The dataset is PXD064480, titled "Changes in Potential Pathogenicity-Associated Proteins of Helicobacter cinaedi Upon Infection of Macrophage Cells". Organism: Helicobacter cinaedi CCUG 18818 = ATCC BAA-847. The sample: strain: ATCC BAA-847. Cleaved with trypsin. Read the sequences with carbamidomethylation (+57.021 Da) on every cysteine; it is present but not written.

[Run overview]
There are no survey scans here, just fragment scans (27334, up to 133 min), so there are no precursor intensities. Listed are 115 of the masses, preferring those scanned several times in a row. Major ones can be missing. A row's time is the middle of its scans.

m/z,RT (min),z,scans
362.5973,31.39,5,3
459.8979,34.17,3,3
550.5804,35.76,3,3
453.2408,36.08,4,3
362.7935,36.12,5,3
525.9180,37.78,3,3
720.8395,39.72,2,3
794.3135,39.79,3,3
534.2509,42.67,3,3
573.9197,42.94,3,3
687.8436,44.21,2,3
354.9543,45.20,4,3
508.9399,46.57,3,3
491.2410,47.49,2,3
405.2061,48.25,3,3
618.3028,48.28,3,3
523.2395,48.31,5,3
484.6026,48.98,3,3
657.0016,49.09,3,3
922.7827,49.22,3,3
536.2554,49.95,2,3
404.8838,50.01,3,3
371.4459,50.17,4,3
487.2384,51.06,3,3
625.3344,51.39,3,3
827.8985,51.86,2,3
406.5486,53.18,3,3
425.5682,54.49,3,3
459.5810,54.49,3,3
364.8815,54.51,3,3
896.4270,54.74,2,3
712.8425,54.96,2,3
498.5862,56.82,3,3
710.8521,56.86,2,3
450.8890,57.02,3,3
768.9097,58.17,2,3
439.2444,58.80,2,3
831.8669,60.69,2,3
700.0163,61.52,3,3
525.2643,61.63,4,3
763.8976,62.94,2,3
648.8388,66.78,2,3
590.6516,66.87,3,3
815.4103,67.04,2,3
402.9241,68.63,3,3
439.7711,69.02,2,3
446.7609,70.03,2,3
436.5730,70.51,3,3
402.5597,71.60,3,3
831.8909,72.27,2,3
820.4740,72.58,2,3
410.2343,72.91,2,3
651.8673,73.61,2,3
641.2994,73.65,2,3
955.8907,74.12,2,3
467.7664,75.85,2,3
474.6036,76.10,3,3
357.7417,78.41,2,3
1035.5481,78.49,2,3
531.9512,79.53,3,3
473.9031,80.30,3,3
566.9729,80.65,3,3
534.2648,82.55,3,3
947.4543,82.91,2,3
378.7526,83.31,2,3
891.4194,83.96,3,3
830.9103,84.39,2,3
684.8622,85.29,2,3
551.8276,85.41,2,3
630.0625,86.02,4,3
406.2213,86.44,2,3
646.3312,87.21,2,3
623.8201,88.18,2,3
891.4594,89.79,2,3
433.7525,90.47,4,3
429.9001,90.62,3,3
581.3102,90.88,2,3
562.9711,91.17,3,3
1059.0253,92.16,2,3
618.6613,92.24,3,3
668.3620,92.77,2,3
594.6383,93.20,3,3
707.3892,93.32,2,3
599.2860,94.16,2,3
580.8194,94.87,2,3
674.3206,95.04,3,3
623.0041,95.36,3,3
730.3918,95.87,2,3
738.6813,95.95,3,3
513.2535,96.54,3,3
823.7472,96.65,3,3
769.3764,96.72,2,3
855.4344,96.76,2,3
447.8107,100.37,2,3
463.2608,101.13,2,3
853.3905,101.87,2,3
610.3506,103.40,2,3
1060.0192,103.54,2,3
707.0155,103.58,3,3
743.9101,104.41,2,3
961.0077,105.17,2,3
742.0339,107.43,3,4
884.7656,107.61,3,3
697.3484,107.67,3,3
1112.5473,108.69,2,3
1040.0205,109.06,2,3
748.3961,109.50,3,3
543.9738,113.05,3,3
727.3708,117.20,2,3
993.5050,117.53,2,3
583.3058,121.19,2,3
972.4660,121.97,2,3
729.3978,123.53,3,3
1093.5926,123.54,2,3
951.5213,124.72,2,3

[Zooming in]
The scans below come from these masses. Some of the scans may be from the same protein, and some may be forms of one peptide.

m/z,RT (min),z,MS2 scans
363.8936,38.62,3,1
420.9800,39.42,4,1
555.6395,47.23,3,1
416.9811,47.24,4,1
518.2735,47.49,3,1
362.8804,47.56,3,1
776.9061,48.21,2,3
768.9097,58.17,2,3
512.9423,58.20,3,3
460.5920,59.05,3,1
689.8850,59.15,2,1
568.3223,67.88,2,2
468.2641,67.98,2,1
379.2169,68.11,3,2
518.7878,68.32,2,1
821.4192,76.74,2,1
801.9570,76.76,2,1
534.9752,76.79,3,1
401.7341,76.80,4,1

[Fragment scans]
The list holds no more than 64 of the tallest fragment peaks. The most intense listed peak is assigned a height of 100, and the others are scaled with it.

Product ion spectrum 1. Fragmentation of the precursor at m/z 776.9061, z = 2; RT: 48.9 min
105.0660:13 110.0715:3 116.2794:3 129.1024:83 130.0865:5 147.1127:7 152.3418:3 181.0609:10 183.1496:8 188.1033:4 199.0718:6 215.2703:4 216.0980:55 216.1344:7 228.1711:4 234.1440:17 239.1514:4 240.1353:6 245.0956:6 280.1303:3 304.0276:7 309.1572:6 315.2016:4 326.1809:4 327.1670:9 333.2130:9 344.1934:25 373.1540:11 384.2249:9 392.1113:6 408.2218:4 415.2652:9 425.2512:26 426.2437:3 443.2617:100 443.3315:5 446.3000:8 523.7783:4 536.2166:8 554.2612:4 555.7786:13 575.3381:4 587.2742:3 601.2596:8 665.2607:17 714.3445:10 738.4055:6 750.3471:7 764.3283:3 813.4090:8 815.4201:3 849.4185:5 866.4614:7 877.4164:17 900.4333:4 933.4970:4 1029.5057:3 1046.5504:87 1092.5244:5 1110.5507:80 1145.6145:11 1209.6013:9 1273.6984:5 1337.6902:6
Ranking:
- SQKVPM[Oxidation]QYEIVSK: 99%
Protein: YceI-like domain protein (HCBAA847_2166, A0AAI8MQV1)
Assigned peaks:
443.2617,b4
1046.5504,y9-CH4SO
129.1024,y1-H2O
1110.5507,y9
216.0980,b2
425.2512,b4-H2O
344.1934,b3
665.2607,PM[Oxidation]QYE internal
234.1440,y2
555.7786,y9^2
1145.6145,y10-CH4SO
373.1540,PM[Oxidation]Q internal
333.2130,y3
415.2652,a4
327.1670,b3-NH3
536.2166,PM[Oxidation]QY internal
446.3000,y4
866.4614,y7
216.1344,y2-H2O
147.1127,y1
738.4055,y6
199.0718,b2-NH3
245.0956,PM[Oxidation] internal
130.0865,y1-NH3
554.2612,b9^2
575.3381,y5
326.1809,b3-H2O
188.1033,a2
228.1711,KV internal
523.7783,y9-CH4SO^2
315.2016,y3-H2O

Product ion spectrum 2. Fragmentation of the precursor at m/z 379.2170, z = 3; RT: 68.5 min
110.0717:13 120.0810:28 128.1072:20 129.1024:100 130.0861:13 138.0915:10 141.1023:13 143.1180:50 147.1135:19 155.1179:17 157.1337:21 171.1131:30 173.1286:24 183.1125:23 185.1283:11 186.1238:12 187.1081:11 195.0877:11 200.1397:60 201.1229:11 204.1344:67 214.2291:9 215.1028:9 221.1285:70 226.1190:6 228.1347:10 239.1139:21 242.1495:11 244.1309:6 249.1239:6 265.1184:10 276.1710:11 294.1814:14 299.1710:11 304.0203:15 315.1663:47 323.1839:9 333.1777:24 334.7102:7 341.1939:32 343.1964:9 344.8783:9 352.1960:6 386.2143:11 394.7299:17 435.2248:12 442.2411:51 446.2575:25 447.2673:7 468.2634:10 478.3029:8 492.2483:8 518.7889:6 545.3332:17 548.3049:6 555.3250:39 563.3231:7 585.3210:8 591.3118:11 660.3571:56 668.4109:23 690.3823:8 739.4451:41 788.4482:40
Ranking:
- VTFKDVIEGK: 99%
Protein: YceI-like domain protein (HCBAA847_2166, A0AAI8MQV1)
Assigned peaks:
129.1024,y1-H2O
204.1344,y2
660.3571,y6
315.1663,y3-H2O
788.4482,y7
120.0810,F immonium
446.2575,y4
333.1777,y3
173.1286,a2
183.1125,b2-H2O
147.1135,y1
545.3332,y5
394.7299,y7^2
130.0861,y1-NH3
186.1238,y2-H2O
187.1081,y2-NH3
591.3118,b5
386.2143,y7-NH3^2
201.1229,b2
468.2634,y8^2
343.1964,KDV internal
492.2483,TFKD internal
690.3823,b6
563.3231,a5
518.7889,y9^2
Probably co-isolated: NLAVALITHGK (3+, m/z 379.56): b2 228.1347, b3 299.1710, y3 341.1939, y4 442.2411, y5 555.3250, y6 668.4109, y7 739.4451

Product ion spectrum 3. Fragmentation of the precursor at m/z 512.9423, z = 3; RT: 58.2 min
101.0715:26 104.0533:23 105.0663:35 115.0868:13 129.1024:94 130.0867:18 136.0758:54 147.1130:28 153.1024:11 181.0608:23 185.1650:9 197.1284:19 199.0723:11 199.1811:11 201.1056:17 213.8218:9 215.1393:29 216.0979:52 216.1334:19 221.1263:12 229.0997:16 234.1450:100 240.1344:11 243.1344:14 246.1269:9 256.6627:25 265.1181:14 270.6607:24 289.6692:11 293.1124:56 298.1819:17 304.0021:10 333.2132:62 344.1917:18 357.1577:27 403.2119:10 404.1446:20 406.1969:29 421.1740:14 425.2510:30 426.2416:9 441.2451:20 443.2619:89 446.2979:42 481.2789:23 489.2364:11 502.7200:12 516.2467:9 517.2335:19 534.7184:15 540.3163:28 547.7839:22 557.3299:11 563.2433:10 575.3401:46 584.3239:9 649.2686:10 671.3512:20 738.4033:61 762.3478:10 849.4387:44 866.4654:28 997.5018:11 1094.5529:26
Against scan 1, this peptide measures about 15.99 Da lighter. The peaks in common include scan 1's b4, y1, y2, y3, y4, y5, y6 and y7. Shifted by that mass, divided by the ion's charge: that scan's y9 to 1094.5529, y9^2 to 547.7839.
Ranking:
- SQKVPMQYEIVSK: 99%
Protein: YceI-like domain protein (HCBAA847_2166, A0AAI8MQV1)
Assigned peaks:
234.1450,y2
129.1024,y1-H2O
443.2619,b4
333.2132,y3
738.4033,y6
293.1124,YE internal
136.0758,Y immonium
216.0979,b2
575.3401,y5
849.4387,y7-NH3
446.2979,y4
425.2510,b4-H2O
406.1969,YEI internal
215.1393,y4-NH3^2
147.1130,y1
540.3163,b5
866.4654,y7
357.1577,PMQ internal
101.0715,Q immonium
1094.5529,y9
270.6607,b5^2
104.0533,M immonium
547.7839,y9^2
671.3512,b6
441.2451,y11^3
197.1284,VP internal
216.1334,y2-H2O
130.0867,y1-NH3
344.1917,b3
201.1056,PM-CO internal
229.0997,PM internal
265.1181,YE-CO internal
421.1740,QYE internal
243.1344,EI internal
557.3299,y5-H2O
199.0723,b2-NH3
997.5018,y8
649.2686,PMQYE internal
762.3478,PMQYEI internal

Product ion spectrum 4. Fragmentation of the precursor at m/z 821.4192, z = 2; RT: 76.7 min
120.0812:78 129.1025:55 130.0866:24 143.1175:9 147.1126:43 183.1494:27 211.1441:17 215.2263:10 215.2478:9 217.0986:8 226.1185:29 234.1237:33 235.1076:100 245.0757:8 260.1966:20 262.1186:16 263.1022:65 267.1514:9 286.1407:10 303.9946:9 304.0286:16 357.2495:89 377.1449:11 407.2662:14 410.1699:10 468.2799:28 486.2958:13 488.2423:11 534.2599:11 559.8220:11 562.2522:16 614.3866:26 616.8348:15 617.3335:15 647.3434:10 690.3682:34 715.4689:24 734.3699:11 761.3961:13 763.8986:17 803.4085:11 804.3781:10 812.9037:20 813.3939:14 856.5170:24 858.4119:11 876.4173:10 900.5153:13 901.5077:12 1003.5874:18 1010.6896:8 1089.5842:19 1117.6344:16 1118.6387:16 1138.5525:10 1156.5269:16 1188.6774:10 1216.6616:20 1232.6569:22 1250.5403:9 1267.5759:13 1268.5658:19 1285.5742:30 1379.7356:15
Ranking:
- N[Deamidated]FFDNFNKKEPIK: 98%
Protein: YceI-like domain protein (HCBAA847_2166, A0AAI8MQV1)
Assigned peaks:
235.1076,a2
357.2495,y3
120.0812,F immonium
263.1022,b2
129.1025,y1-H2O
147.1126,y1
690.3682,y11^2
234.1237,NF-CO internal
1285.5742,b10
468.2799,y4-H2O
183.1494,PI-CO internal
614.3866,y5
130.0866,y1-NH3
856.5170,y7
1232.6569,y10
260.1966,y2
812.9037,precursor-NH3^2
1268.5658,b10-NH3
1003.5874,y8
211.1441,PI internal
763.8986,y12^2
262.1186,NF internal
1118.6387,y9 13C
1117.6344,y9
617.3335,y10^2 13C
616.8348,y10^2
1379.7356,y11
486.2958,y4
1267.5759,b10-H2O
377.1449,FDN internal
410.1699,b3

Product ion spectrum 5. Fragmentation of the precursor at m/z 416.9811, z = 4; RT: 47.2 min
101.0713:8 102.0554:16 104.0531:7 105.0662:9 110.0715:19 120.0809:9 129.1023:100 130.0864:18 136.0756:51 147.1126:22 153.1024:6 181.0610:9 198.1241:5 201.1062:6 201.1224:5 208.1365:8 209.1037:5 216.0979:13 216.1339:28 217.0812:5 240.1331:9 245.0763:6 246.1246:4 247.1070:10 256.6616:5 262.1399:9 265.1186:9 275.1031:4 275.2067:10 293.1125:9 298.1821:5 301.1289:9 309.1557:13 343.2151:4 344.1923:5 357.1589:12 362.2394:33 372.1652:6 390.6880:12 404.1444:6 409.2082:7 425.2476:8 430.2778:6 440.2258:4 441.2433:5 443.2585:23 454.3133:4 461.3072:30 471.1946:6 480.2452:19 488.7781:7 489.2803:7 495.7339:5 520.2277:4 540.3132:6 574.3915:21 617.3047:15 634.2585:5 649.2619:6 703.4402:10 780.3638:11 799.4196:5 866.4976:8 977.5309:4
Relative to scan 3, the neutral mass is about 128.09 Da heavier. Recurring here: that scan's b2, b3, b4, b5 and y1. Shifted by that mass: that scan's y2 to 362.2394 (y3 here), y3 to 461.3072 (y4 here), y4 to 574.3915 (y5 here), y5 to 703.4402 (y6 here), y6 to 866.4976 (y7 here).
Ranking:
- SQKVPMQYEIVSKK: 99%
Protein: YceI-like domain protein (HCBAA847_2166, A0AAI8MQV1)
Assigned peaks:
129.1023,y1-H2O
136.0756,Y immonium
362.2394,y3
461.3072,y4
443.2585,b4
147.1126,y1
574.3915,y5
130.0864,y1-NH3
102.0554,E immonium
216.0979,b2
357.1589,PMQ internal
703.4402,y6
275.2067,y2
425.2476,b4-H2O
866.4976,y7
101.0713,Q immonium
489.2803,y8-H2O^2 13C
488.7781,y8-H2O^2
104.0531,M immonium
649.2619,PMQYE internal
540.3132,b5
799.4196,b7
344.1923,b3
441.2433,y11^3
343.2151,y6-H2O^2
977.5309,y8-NH3
Probably co-isolated: LKGNQDEVYHAFDK (4+, m/z 416.71): y2 262.1399, y3 409.2082, y4 480.2452, y5 617.3047, y6 780.3638

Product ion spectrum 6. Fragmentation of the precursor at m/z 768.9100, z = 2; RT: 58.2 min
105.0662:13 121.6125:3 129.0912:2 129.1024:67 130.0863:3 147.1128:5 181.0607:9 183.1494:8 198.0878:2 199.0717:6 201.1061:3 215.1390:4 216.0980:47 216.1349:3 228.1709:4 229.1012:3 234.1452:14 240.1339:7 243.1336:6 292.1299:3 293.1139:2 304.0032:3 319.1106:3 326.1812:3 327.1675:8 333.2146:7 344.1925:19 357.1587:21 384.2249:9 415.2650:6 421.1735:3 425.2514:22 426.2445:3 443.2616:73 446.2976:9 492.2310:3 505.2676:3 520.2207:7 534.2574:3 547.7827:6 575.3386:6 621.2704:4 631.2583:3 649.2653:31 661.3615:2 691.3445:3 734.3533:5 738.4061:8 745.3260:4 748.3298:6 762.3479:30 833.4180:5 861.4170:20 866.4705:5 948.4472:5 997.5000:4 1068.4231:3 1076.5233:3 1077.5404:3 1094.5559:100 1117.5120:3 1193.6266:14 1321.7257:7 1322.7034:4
Same neutral mass as scan 3, at another charge and at about the same time. The peaks in common include that scan's y3, y4, y5, y6, y7, y8, y9 and y9^2.
Ranking:
- SQKVPMQYEIVSK: 99%
Protein: YceI-like domain protein (HCBAA847_2166, A0AAI8MQV1)
Assigned peaks:
1094.5559,y9
443.2616,b4
129.1024,y1-H2O
216.0980,b2
649.2653,PMQYE internal
762.3479,PMQYEI internal
425.2514,b4-H2O
357.1587,PMQ internal
344.1925,b3
234.1452,y2
1193.6266,y10
446.2976,y4
327.1675,b3-NH3
738.4061,y6
520.2207,PMQY internal
1321.7257,y11
333.2146,y3
199.0717,b2-NH3
547.7827,y9^2
575.3386,y5
415.2650,a4
243.1336,EI internal
866.4705,y7
147.1128,y1
997.5000,y8
215.1390,EI-CO internal
228.1709,KV internal
534.2574,QYEI internal
326.1812,b3-H2O
1077.5404,y9-NH3
229.1012,PM internal
421.1735,QYE internal
505.2676,YEIV internal
130.0863,y1-NH3
201.1061,PM-CO internal
292.1299,QY internal
216.1349,y2-H2O
661.3615,y11^2
198.0878,b2-H2O
293.1139,YE internal

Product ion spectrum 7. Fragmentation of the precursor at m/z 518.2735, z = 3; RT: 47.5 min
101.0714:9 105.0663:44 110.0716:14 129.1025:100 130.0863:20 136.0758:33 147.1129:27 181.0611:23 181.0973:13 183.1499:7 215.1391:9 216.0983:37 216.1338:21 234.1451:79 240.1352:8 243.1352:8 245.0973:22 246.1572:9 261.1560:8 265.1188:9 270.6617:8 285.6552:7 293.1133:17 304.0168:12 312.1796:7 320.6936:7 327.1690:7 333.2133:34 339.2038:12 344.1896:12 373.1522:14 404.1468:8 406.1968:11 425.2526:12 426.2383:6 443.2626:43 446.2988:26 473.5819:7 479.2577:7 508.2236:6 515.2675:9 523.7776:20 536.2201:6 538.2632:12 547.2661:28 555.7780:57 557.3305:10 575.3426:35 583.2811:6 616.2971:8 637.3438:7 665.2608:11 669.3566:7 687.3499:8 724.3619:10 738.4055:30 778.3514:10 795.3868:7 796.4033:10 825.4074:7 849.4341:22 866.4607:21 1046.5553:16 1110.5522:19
The same neutral mass as scan 1, at another charge. Recurring here: scan 1's y2, y3, y4, y5, y6, y7, y9 and y9^2.
Ranking:
- SQKVPM[Oxidation]QYEIVSK: 99%
Protein: YceI-like domain protein (HCBAA847_2166, A0AAI8MQV1)
Assigned peaks:
129.1025,y1-H2O
234.1451,y2
555.7780,y9^2
443.2626,b4
216.0983,b2
575.3426,y5
333.2133,y3
136.0758,Y immonium
738.4055,y6
547.2661,y9-NH3^2
147.1129,y1
446.2988,y4
245.0973,PM[Oxidation] internal
849.4341,y7-NH3
866.4607,y7
216.1338,y2-H2O
130.0863,y1-NH3
523.7776,y9-CH4SO^2
1110.5522,y9
293.1133,YE internal
1046.5553,y9-CH4SO
373.1522,PM[Oxidation]Q internal
425.2526,b4-H2O
344.1896,b3
665.2608,PM[Oxidation]QYE internal
406.1968,YEI internal
557.3305,y5-H2O
101.0714,Q immonium
215.1391,y4-NH3^2
265.1188,YE-CO internal
243.1352,EI internal
687.3499,b6
270.6617,b5^2
327.1690,b3-NH3
669.3566,y11^2
426.2383,b4-NH3
536.2201,PM[Oxidation]QY internal

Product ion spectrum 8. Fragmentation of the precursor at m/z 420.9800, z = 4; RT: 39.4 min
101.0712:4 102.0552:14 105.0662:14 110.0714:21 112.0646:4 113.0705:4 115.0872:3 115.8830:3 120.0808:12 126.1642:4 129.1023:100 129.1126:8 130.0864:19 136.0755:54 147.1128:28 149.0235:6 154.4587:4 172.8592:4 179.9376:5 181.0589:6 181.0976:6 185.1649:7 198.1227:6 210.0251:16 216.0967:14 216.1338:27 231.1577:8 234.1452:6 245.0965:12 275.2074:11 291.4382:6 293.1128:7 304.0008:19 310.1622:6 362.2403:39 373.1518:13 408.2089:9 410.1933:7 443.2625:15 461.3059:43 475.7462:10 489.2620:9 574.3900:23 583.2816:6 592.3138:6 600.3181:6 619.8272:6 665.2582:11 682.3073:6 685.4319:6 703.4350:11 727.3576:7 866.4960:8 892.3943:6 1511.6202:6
Compared with scan 5, the neutral mass is about 16.00 Da heavier. Shared peaks include scan 5's b4, y1, y2, y3, y4, y5, y6 and y7.
Ranking:
- SQKVPM[Oxidation]QYEIVSKK: 99%
Protein: YceI-like domain protein (HCBAA847_2166, A0AAI8MQV1)
Assigned peaks:
129.1023,y1-H2O
136.0755,Y immonium
461.3059,y4
362.2403,y3
147.1128,y1
216.1338,SK internal
574.3900,y5
130.0864,y1-NH3
443.2625,b4
102.0552,E immonium
216.0967,b2
373.1518,PM[Oxidation]Q internal
245.0965,PM[Oxidation] internal
275.2074,y2
703.4350,y6
665.2582,PM[Oxidation]QYE internal
489.2620,y8-NH3^2
408.2089,b7^2
231.1577,y4^2
866.4960,y7
293.1128,YE internal
198.1227,SK-H2O internal
619.8272,y10^2
685.4319,y6-H2O
101.0712,Q immonium

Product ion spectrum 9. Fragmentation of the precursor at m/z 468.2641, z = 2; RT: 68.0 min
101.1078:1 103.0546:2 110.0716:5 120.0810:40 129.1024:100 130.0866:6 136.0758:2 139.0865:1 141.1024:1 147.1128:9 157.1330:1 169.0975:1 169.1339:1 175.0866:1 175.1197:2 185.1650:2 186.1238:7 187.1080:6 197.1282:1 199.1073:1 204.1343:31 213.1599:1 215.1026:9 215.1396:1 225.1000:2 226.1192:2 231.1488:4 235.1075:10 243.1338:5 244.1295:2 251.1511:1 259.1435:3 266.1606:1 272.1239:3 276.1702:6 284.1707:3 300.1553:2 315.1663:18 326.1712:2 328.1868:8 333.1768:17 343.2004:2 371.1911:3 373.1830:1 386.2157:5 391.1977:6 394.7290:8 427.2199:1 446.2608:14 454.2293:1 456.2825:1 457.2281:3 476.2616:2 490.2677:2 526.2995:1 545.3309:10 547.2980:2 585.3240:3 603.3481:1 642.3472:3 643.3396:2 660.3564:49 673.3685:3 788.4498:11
Against scan 2, the neutral mass is about 200.12 Da lighter. Recurring here: that scan's y1, y2, y3, y4, y5, y6, y7 and y7^2. Shifted by that mass: scan 2's b5 to 391.1977 (b3 here), b6 to 490.2677 (b4 here).
Ranking:
- FKDVIEGK: 99%
Protein: YceI-like domain protein (HCBAA847_2166, A0AAI8MQV1)
Assigned peaks:
129.1024,y1-H2O
660.3564,y6
120.0810,F immonium
204.1343,y2
315.1663,y3-H2O
333.1768,y3
446.2608,y4
788.4498,y7
545.3309,y5
215.1026,DV internal
147.1128,y1
394.7290,y7^2
328.1868,DVI internal
186.1238,y2-H2O
187.1080,y2-NH3
276.1702,b2
130.0866,y1-NH3
391.1977,b3
386.2157,y7-NH3^2
243.1338,IE internal
259.1435,b2-NH3
457.2281,DVIE internal
642.3472,y6-H2O
490.2677,b4
244.1295,KD internal
300.1553,IEG internal
343.2004,KDV internal
185.1650,VI-CO internal
373.1830,b3-H2O
213.1599,VI internal
456.2825,KDVI internal
215.1396,IE-CO internal
101.1078,K immonium
603.3481,b5

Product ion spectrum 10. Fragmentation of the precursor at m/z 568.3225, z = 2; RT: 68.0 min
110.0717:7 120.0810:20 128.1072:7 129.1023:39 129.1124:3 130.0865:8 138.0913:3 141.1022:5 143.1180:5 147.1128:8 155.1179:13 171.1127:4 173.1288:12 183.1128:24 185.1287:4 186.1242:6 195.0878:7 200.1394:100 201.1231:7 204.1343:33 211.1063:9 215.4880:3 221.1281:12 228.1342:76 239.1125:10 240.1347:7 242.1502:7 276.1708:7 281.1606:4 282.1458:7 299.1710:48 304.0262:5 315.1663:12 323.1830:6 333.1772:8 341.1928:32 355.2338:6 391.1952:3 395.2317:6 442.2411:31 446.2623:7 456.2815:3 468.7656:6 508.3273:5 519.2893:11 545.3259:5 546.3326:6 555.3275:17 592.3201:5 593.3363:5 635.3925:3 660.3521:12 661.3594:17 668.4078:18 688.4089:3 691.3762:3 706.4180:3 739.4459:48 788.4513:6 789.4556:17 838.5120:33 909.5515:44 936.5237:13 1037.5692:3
The same neutral mass as scan 2, at another charge. Shared peaks include scan 2's b2, y1, y2, y3, y4, y5, y6 and y7.
Ranking:
- VTFKDVIEGK: 99%
Protein: YceI-like domain protein (HCBAA847_2166, A0AAI8MQV1)
Assigned peaks:
129.1023,y1-H2O
204.1343,y2
183.1128,b2-H2O
120.0810,F immonium
173.1288,a2
315.1663,y3-H2O
660.3521,y6
147.1128,y1
130.0865,y1-NH3
333.1772,y3
201.1231,b2
446.2623,y4
788.4513,y7
186.1242,y2-H2O
545.3259,y5
Probably co-isolated: NLAVALITHGK (2+, m/z 568.84): b2 228.1342, b3 299.1710, y3 341.1928, y4 442.2411, y5 555.3275, y6 668.4078, y7 739.4459, y8 838.5120, y9 909.5515

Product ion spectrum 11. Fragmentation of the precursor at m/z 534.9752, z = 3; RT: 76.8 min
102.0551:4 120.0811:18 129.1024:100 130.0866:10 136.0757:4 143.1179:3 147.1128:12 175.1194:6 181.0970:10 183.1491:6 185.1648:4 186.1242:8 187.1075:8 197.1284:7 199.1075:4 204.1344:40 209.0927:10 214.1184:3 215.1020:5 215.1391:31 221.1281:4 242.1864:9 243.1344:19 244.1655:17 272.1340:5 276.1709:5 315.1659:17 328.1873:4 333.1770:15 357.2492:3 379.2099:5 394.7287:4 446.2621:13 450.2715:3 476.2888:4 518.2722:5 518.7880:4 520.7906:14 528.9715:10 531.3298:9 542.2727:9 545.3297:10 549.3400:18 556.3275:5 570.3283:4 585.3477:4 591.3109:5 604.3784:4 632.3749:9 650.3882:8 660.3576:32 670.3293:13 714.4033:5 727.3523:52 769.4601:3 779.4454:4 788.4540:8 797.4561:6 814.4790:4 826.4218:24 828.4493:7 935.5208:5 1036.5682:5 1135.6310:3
Compared with scan 10, this peptide measures about 467.27 Da heavier. Shared peaks include scan 10's y1, y2, y3, y4, y5, y6 and y7.
Ranking:
- EPIKVTFKDVIEGK: 99%
Protein: YceI-like domain protein (HCBAA847_2166, A0AAI8MQV1)
Assigned peaks:
129.1024,y1-H2O
204.1344,y2
660.3576,y6
215.1391,IE-CO internal
243.1344,IE internal
120.0811,F immonium
549.3400,b5-H2O
315.1659,y3-H2O
333.1770,y3
520.7906,b9-H2O^2
446.2621,y4
147.1128,y1
209.0927,b2-H2O
130.0866,y1-NH3
545.3297,y5
528.9715,precursor-H2O^3
632.3749,y11^2
242.1864,IK internal
650.3882,b6-H2O
788.4540,y7
187.1075,y2-NH3
186.1242,y2-H2O
797.4561,b7-H2O
215.1020,DV internal
1036.5682,y9
276.1709,FK internal
935.5208,y8
102.0551,a1
518.7880,y9^2
570.3283,b10-H2O^2
394.7287,y7^2
476.2888,KVTF internal
328.1873,DVI internal
199.1075,a2
1135.6310,y10
450.2715,b4-H2O

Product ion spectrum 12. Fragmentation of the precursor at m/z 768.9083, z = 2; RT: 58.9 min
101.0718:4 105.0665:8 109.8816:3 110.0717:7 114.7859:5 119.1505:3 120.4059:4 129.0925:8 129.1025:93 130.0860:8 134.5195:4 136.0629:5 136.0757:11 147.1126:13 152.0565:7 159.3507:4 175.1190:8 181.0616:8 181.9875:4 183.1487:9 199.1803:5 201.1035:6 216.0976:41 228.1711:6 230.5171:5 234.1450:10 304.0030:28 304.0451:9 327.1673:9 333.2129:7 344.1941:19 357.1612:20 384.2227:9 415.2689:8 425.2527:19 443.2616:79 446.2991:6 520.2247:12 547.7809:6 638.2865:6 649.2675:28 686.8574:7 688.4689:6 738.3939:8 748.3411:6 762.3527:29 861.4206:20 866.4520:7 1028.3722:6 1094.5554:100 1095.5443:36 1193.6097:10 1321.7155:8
The same neutral mass as scan 3, at another charge. Shared peaks include that scan's b4, y1, y2, y3, y4, y7, y9 and y9^2.
Ranking:
- SQKVPMQYEIVSK: 99%
Protein: YceI-like domain protein (HCBAA847_2166, A0AAI8MQV1)
Assigned peaks:
1094.5554,y9
129.1025,y1-H2O
443.2616,b4
216.0976,b2
762.3527,PMQYEI internal
649.2675,PMQYE internal
357.1612,PMQ internal
425.2527,b4-H2O
344.1941,b3
147.1126,y1
520.2247,PMQY internal
136.0757,Y immonium
234.1450,y2
1193.6097,y10
327.1673,b3-NH3
415.2689,a4
1321.7155,y11
130.0860,y1-NH3
686.8574,b12-H2O^2
333.2129,y3
866.4520,y7
547.7809,y9^2
228.1711,KV internal
446.2991,y4
101.0718,Q immonium

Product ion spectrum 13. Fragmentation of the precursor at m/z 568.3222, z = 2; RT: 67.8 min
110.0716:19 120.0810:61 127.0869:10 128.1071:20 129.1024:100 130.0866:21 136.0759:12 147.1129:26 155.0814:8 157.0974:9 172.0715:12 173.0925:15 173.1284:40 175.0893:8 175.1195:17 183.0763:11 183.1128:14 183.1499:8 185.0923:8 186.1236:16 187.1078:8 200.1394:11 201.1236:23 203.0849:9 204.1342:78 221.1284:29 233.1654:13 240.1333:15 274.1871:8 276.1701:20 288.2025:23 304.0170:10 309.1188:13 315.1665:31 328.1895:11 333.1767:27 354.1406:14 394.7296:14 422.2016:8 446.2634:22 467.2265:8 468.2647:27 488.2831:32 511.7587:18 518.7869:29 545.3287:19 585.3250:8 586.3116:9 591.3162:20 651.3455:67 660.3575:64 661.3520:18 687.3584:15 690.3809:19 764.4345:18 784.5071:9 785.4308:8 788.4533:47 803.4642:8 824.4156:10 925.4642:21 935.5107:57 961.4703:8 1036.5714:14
The same precursor as scan 10 and at about the same time. Shared peaks include scan 10's b2, y1, y2, y3, y4, y5, y6 and y7.
Ranking:
- VTFKDVIEGK: 99%
Protein: YceI-like domain protein (HCBAA847_2166, A0AAI8MQV1)
Assigned peaks:
129.1024,y1-H2O
204.1342,y2
660.3575,y6
120.0810,F immonium
935.5107,y8
788.4533,y7
173.1284,a2
315.1665,y3-H2O
518.7869,y9^2
333.1767,y3
468.2647,y8^2
147.1129,y1
201.1236,b2
446.2634,y4
130.0866,y1-NH3
276.1701,FK internal
591.3162,b5
690.3809,b6
545.3287,y5
186.1236,y2-H2O
394.7296,y7^2
183.1128,b2-H2O
1036.5714,y9
328.1895,DVI internal
187.1078,y2-NH3
803.4642,b7

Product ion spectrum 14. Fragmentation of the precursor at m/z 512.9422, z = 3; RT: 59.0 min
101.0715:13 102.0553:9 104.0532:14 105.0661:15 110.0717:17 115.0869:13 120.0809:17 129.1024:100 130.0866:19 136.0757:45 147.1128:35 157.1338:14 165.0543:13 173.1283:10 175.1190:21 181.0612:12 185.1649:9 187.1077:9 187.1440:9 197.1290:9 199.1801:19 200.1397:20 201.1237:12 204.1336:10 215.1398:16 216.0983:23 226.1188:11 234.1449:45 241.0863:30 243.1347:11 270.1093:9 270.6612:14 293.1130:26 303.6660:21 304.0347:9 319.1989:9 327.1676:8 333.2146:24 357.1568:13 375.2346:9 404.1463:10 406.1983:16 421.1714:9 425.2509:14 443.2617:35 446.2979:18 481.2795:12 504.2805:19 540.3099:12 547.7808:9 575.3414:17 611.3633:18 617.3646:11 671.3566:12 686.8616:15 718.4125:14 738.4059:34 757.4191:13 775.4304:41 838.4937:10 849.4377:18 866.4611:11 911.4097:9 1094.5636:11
Same precursor as scan 3. Recurring here: that scan's y2, y3, y4, y5, y6, y7, y9 and y9^2.
Ranking:
- SQKVPMQYEIVSK: 99%
Protein: YceI-like domain protein (HCBAA847_2166, A0AAI8MQV1)
Assigned peaks:
129.1024,y1-H2O
234.1449,y2
136.0757,Y immonium
147.1128,y1
443.2617,b4
738.4059,y6
333.2146,y3
216.0983,b2
130.0866,y1-NH3
849.4377,y7-NH3
446.2979,y4
575.3414,y5
406.1983,YEI internal
215.1398,y4-NH3^2
104.0532,M immonium
270.6612,b5^2
425.2509,b4-H2O
357.1568,PMQ internal
101.0715,Q immonium
671.3566,b6
540.3099,b5
866.4611,y7
1094.5636,y9
547.7808,y9^2
421.1714,QYE internal
102.0553,E immonium
327.1676,b3-NH3

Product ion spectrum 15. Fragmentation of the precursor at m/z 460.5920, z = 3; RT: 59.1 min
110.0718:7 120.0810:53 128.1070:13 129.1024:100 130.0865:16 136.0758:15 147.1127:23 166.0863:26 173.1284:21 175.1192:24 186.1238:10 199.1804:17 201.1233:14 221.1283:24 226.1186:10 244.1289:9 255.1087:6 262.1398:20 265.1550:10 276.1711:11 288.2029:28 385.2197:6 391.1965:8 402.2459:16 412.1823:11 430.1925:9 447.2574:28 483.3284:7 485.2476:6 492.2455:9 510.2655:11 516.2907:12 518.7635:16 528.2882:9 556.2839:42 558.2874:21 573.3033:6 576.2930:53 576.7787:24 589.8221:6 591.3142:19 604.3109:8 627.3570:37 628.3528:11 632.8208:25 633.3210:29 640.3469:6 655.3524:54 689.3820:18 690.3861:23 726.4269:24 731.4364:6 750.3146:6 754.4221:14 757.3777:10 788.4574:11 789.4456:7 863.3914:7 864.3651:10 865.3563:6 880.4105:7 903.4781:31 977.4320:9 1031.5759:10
Ranking:
- VTFKDVIEGKDK selected as M+1: 99%
Protein: YceI-like domain protein (HCBAA847_2166, A0AAI8MQV1)
Assigned peaks:
129.1024,y1-H2O
576.2930,y5
120.0810,F immonium
903.4781,y8
447.2574,y4
690.3861,b6
147.1127,y1
173.1284,a2
558.2874,y5-H2O
262.1398,y2
591.3142,b5
689.3820,y6
130.0865,y1-NH3
201.1233,b2
516.2907,y9^2
788.4574,y7
1031.5759,y9
492.2455,TFKD internal
244.1289,y2-H2O
430.1925,EGKD internal
391.1965,FKD internal
640.3469,y11^2
573.3033,b5-H2O
589.8221,y10^2

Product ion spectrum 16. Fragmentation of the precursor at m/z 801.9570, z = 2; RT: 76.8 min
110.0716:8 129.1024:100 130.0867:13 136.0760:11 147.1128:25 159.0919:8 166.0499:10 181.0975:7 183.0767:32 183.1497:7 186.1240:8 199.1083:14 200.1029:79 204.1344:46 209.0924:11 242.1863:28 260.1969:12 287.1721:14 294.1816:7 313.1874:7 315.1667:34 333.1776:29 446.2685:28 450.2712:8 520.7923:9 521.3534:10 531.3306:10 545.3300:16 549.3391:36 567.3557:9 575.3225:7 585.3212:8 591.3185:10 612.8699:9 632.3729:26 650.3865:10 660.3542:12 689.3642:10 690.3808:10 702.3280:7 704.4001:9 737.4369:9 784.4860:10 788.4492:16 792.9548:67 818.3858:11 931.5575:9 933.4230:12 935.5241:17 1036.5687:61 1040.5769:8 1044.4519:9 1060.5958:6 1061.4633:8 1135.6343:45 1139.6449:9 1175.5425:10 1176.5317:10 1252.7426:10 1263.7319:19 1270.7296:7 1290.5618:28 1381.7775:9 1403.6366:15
The same neutral mass as scan 11, at another charge and at about the same time. Shared peaks include scan 11's y4, y5, y6, y7, y8, y9, y10 and y11^2.
Ranking:
- EPIKVTFKDVIEGK: 99%
Protein: YceI-like domain protein (HCBAA847_2166, A0AAI8MQV1)
Assigned peaks:
129.1024,y1-H2O
792.9548,precursor-H2O^2
1036.5687,y9
204.1344,y2
1135.6343,y10
549.3391,b5-H2O
315.1667,y3-H2O
333.1776,y3
446.2685,y4
242.1863,IK internal
632.3729,y11^2
147.1128,y1
1263.7319,y11
935.5241,y8
545.3300,y5
788.4492,y7
199.1083,a2
130.0867,y1-NH3
660.3542,y6
209.0924,b2-H2O
1252.7426,b11-H2O
650.3865,b6-H2O
567.3557,b5
1139.6449,b10-H2O
1381.7775,b12-H2O
520.7923,b9-H2O^2
737.4369,y13^2
1040.5769,b9-H2O
450.2712,b4-H2O
186.1240,y2-H2O
1270.7296,b11

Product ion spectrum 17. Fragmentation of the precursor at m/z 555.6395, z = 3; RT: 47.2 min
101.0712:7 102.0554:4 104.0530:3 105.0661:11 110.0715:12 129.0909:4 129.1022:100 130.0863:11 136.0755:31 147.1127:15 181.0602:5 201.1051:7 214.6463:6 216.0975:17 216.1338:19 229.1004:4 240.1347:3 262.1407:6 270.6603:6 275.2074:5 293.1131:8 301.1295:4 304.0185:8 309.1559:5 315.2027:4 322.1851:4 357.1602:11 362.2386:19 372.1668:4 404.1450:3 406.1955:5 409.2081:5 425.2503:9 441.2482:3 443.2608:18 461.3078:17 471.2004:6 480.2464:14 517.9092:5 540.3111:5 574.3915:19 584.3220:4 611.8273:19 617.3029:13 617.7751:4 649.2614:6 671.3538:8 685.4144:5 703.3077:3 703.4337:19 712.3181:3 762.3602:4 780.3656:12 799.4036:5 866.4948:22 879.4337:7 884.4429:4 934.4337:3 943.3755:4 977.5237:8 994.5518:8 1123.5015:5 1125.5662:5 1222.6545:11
Same neutral mass as scan 5, at another charge and at about the same time. Shared peaks include scan 5's b5, y1, y2, y3, y4, y5, y6 and y7.
Ranking:
- SQKVPMQYEIVSKK: 99%
Protein: YceI-like domain protein (HCBAA847_2166, A0AAI8MQV1)
Assigned peaks:
129.1022,y1-H2O
136.0755,Y immonium
866.4948,y7
703.4337,y6
611.8273,y10^2
362.2386,y3
574.3915,y5
216.1338,SK internal
443.2608,b4
461.3078,y4
216.0975,b2
147.1127,y1
357.1602,PMQ internal
130.0863,y1-NH3
1222.6545,y10
425.2503,b4-H2O
994.5518,y8
671.3538,b6
977.5237,y8-NH3
293.1131,YE internal
101.0712,Q immonium
201.1051,PM-CO internal
270.6603,b5^2
649.2614,PMQYE internal
275.2074,y2
540.3111,b5
406.1955,YEI internal
229.1004,PM internal
315.2027,VSK internal
102.0554,E immonium
104.0530,M immonium

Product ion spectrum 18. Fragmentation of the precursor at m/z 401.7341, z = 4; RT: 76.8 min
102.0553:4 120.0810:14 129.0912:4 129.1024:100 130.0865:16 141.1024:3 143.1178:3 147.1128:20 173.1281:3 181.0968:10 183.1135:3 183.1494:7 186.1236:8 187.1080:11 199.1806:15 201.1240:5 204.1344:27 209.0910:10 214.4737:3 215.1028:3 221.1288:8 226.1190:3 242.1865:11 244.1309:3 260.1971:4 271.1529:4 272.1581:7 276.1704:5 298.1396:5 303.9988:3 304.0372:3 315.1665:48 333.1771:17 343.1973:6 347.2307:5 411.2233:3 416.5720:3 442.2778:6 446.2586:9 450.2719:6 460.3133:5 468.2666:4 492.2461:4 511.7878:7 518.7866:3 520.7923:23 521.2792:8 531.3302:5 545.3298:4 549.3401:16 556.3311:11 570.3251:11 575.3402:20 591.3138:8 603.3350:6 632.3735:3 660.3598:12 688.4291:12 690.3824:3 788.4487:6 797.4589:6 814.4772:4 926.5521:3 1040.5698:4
Ranking:
- EPIKVTFKDVIEGK selected as M+1: 99%
Protein: YceI-like domain protein (HCBAA847_2166, A0AAI8MQV1)
Assigned peaks:
129.1024,y1-H2O
315.1665,y3-H2O
204.1344,y2
520.7923,b9-H2O^2
147.1128,y1
333.1771,y3
130.0865,y1-NH3
549.3401,b5-H2O
120.0810,F immonium
660.3598,y6
242.1865,IK internal
187.1080,y2-NH3
570.3251,b10-H2O^2
209.0910,b2-H2O
446.2586,y4
521.2792,b9-NH3^2
186.1236,y2-H2O
343.1973,KDV internal
788.4487,y7
450.2719,b4-H2O
797.4589,b7-H2O
276.1704,FK internal
201.1240,VT internal
492.2461,TFKD internal
545.3298,y5
102.0553,a1
468.2666,y8^2
1040.5698,b9-H2O
518.7866,y9^2
183.1135,VT-H2O internal
244.1309,KD internal
173.1281,VT-CO internal
215.1028,DV internal
632.3735,y11^2
926.5521,b8-NH3

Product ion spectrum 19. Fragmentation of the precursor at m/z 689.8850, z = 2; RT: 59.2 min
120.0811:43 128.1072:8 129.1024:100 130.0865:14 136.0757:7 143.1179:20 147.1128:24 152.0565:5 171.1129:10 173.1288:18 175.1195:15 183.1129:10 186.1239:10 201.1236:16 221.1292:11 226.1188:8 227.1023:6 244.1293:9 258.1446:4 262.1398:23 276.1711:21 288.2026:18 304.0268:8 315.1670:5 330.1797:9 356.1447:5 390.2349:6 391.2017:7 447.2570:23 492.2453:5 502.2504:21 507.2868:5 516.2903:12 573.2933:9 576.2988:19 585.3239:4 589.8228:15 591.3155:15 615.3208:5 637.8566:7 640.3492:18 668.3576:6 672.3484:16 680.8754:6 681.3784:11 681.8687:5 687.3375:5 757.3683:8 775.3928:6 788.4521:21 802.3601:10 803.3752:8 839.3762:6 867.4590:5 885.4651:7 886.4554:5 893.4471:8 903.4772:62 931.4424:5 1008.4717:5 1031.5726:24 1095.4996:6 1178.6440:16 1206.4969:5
Compared with scan 10, the neutral mass is about 243.12 Da heavier. The peaks in common include scan 10's b2 and y1. Moved by the same mass: that scan's y2 to 447.2570 (y4 here), y3 to 576.2988 (y5 here), y5 to 788.4521 (y7 here), y6 to 903.4772 (y8 here), y7 to 1031.5726 (y9 here).
Ranking:
- VTFKDVIEGKDK: 99%
Protein: YceI-like domain protein (HCBAA847_2166, A0AAI8MQV1)
Assigned peaks:
129.1024,y1-H2O
903.4772,y8
120.0811,F immonium
147.1128,y1
1031.5726,y9
262.1398,y2
447.2570,y4
276.1711,FK internal
788.4521,y7
576.2988,y5
173.1288,a2
640.3492,y11^2
1178.6440,y10
201.1236,b2
589.8228,y10^2
591.3155,b5
130.0865,y1-NH3
516.2903,y9^2
186.1239,GK internal
183.1129,b2-H2O
244.1293,y2-H2O
330.1797,b3-H2O
885.4651,y8-H2O
390.2349,y3
680.8754,precursor-H2O^2
492.2453,TFKD internal
507.2868,y9-H2O^2
886.4554,y8-NH3
315.1670,EGK internal

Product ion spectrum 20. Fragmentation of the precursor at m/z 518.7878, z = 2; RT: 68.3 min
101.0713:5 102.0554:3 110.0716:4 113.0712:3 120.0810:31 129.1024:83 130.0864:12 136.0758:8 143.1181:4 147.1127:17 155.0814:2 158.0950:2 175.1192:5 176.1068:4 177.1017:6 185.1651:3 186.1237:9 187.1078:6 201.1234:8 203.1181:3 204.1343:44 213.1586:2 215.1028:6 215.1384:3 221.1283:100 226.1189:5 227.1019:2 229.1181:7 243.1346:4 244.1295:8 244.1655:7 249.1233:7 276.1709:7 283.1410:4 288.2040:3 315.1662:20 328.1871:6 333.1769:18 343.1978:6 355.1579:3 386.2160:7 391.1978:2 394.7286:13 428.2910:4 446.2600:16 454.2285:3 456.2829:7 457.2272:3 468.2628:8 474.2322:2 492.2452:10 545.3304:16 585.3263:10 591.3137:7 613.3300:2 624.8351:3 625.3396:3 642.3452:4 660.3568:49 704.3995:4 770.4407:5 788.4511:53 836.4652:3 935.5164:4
Compared with scan 2, the neutral mass is about 99.07 Da lighter. The peaks in common include that scan's y2, y3, y4, y5, y6, y7, y7^2 and y8^2. Moved by the same mass: scan 2's b5 to 492.2452 (b4 here), b6 to 591.3137 (b5 here).
Ranking:
- TFKDVIEGK: 99%
Protein: YceI-like domain protein (HCBAA847_2166, A0AAI8MQV1)
Assigned peaks:
221.1283,a2
129.1024,y1-H2O
788.4511,y7
660.3568,y6
204.1343,y2
120.0810,F immonium
315.1662,y3-H2O
333.1769,y3
147.1127,y1
446.2600,y4
545.3304,y5
394.7286,y7^2
130.0864,y1-NH3
492.2452,b4
186.1237,y2-H2O
244.1295,KD internal
468.2628,y8^2
386.2160,y7-NH3^2
249.1233,b2
456.2829,KDVI internal
591.3137,b5
276.1709,FK internal
187.1078,y2-NH3
343.1978,KDV internal
328.1871,DVI internal
215.1028,DV internal
770.4407,y7-H2O
935.5164,y8
642.3452,y6-H2O
704.3995,b6
243.1346,IE internal
102.0554,E immonium
215.1384,IE-CO internal
457.2272,DVIE internal
185.1651,VI-CO internal
213.1586,VI internal
474.2322,b4-H2O
391.1978,FKD internal

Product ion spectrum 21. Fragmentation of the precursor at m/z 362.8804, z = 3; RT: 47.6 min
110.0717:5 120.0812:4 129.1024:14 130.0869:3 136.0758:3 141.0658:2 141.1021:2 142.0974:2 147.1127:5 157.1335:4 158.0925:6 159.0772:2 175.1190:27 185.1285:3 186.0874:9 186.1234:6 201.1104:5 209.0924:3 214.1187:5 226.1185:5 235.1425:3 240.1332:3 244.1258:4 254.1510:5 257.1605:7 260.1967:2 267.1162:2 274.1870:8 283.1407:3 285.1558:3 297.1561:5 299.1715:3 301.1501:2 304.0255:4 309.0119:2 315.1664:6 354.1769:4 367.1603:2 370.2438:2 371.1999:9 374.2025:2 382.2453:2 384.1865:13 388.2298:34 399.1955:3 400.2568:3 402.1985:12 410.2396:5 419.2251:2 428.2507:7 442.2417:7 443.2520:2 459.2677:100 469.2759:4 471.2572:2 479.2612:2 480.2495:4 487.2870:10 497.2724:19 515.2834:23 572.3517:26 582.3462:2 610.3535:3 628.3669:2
Ranking:
- DKGTILANVR: 99%
Protein: YceI-like domain protein (HCBAA847_2166, A0AAI8MQV1)
Assigned peaks:
459.2677,y4
388.2298,y3
175.1190,y1
572.3517,y5
515.2834,b5
497.2724,b5-H2O
384.1865,b4-H2O
402.1985,b4
487.2870,a5
186.0874,AN internal
371.1999,y3-NH3
274.1870,y2
442.2417,y4-NH3
257.1605,y2-NH3
186.1234,KG internal
158.0925,y1-NH3
214.1187,NV internal
226.1185,b2-H2O
244.1258,b2
157.1335,LA-CO internal
185.1285,LA internal
283.1407,b3-H2O
285.1558,ANV internal
299.1715,LAN internal
610.3535,b6-H2O
400.2568,KGTI internal
301.1501,b3
628.3669,b6
374.2025,a4
159.0772,GT internal
141.0658,GT-H2O internal

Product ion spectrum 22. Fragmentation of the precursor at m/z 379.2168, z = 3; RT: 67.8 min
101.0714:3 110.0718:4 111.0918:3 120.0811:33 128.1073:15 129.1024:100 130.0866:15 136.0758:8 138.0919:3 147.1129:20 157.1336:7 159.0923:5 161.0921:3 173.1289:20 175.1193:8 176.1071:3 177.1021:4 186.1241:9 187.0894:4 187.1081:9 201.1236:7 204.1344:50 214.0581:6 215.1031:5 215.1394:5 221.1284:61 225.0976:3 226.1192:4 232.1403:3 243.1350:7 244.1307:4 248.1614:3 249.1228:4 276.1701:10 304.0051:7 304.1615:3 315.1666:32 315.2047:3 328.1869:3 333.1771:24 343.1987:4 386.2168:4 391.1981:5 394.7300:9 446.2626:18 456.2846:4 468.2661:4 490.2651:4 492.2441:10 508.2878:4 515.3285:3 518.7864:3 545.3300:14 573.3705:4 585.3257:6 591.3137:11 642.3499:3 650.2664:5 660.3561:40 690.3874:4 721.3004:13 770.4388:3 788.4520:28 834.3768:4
Same precursor as scan 2. Recurring here: that scan's y3, y4, y5, y6, y7, y7^2, y8^2 and y9^2.
Ranking:
- VTFKDVIEGK: 99%
Protein: YceI-like domain protein (HCBAA847_2166, A0AAI8MQV1)
Assigned peaks:
129.1024,y1-H2O
221.1284,TF-CO internal
204.1344,y2
660.3561,y6
120.0811,F immonium
315.1666,y3-H2O
788.4520,y7
333.1771,y3
147.1129,y1
173.1289,a2
446.2626,y4
130.0866,y1-NH3
545.3300,y5
591.3137,b5
492.2441,TFKD internal
276.1701,FK internal
187.1081,y2-NH3
394.7300,y7^2
186.1241,y2-H2O
201.1236,b2
243.1350,IE internal
215.1394,IE-CO internal
391.1981,FKD internal
215.1031,DV internal
690.3874,b6
468.2661,y8^2
244.1307,KD internal
343.1987,KDV internal
386.2168,y7-NH3^2
456.2846,KDVI internal
249.1228,TF internal
490.2651,FKDV internal
518.7864,y9^2
328.1869,DVI internal
770.4388,y7-H2O
642.3499,y6-H2O

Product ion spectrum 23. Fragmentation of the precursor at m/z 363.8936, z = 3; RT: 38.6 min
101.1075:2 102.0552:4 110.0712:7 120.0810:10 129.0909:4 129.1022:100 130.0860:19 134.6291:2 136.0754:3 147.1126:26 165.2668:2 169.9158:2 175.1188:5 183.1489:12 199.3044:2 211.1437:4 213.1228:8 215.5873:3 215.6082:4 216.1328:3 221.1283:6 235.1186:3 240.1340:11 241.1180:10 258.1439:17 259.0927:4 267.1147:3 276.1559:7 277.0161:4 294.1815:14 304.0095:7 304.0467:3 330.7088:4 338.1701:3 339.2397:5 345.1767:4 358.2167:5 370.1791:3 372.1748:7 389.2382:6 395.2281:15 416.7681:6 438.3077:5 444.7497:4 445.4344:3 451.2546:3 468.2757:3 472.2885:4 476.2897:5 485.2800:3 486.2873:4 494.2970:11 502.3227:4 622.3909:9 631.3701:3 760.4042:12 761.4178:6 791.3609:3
Ranking:
- KEPIKVTFK: 99%
Protein: YceI-like domain protein (HCBAA847_2166, A0AAI8MQV1)
Assigned peaks:
129.1022,y1-H2O
147.1126,y1
130.0860,y1-NH3
258.1439,b2
395.2281,y3
294.1815,y2
240.1340,b2-H2O
494.2970,y4
241.1180,b2-NH3
120.0810,F immonium
622.3909,y5
416.7681,y7^2
339.2397,PIK internal
438.3077,PIKV internal
358.2167,precursor-NH3^3
476.2897,y4-H2O
102.0552,E immonium
472.2885,b8^2
338.1701,b3-NH3
451.2546,b4-NH3
101.1075,a1
Probably co-isolated: LSKEELIEK (3+, m/z 363.54): y2 276.1559, y3 389.2382, y4 502.3227, y5 631.3701, y6 760.4042

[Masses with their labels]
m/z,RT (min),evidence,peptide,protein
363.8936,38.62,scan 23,KEPIKVTFK,YceI-like domain protein (A0AAI8MQV1)
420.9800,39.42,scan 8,SQKVPM[Oxidation]QYEIVSKK,YceI-like domain protein (A0AAI8MQV1)
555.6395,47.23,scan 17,SQKVPMQYEIVSKK,YceI-like domain protein (A0AAI8MQV1)
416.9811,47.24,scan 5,SQKVPMQYEIVSKK,YceI-like domain protein (A0AAI8MQV1)
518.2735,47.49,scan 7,SQKVPM[Oxidation]QYEIVSK,YceI-like domain protein (A0AAI8MQV1)
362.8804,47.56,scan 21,DKGTILANVR,YceI-like domain protein (A0AAI8MQV1)
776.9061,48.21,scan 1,SQKVPM[Oxidation]QYEIVSK,YceI-like domain protein (A0AAI8MQV1)
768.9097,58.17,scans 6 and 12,SQKVPMQYEIVSK,YceI-like domain protein (A0AAI8MQV1)
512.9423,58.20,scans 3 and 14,SQKVPMQYEIVSK,YceI-like domain protein (A0AAI8MQV1)
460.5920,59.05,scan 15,VTFKDVIEGKDK selected as M+1,YceI-like domain protein (A0AAI8MQV1)
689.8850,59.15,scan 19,VTFKDVIEGKDK,YceI-like domain protein (A0AAI8MQV1)
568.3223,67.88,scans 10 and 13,VTFKDVIEGK,YceI-like domain protein (A0AAI8MQV1)
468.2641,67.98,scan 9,FKDVIEGK,YceI-like domain protein (A0AAI8MQV1)
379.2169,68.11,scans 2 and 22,VTFKDVIEGK,YceI-like domain protein (A0AAI8MQV1)
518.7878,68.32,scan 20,TFKDVIEGK,YceI-like domain protein (A0AAI8MQV1)
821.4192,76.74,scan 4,N[Deamidated]FFDNFNKKEPIK,YceI-like domain protein (A0AAI8MQV1)
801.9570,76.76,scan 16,EPIKVTFKDVIEGK,YceI-like domain protein (A0AAI8MQV1)
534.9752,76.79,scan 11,EPIKVTFKDVIEGK,YceI-like domain protein (A0AAI8MQV1)
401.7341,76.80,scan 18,EPIKVTFKDVIEGK selected as M+1,YceI-like domain protein (A0AAI8MQV1)

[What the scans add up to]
- Scans 1, 2, 3, 4, 5, 6, 7, 8, 9, 10, 11, 12, 13, 14, 15, 16, 17, 18, 19, 20, 21, 22 and 23: 10 peptides of YceI-like domain protein (HCBAA847_2166, A0AAI8MQV1). These scans cover residues 90-122 and 127-140 of its 186 residues.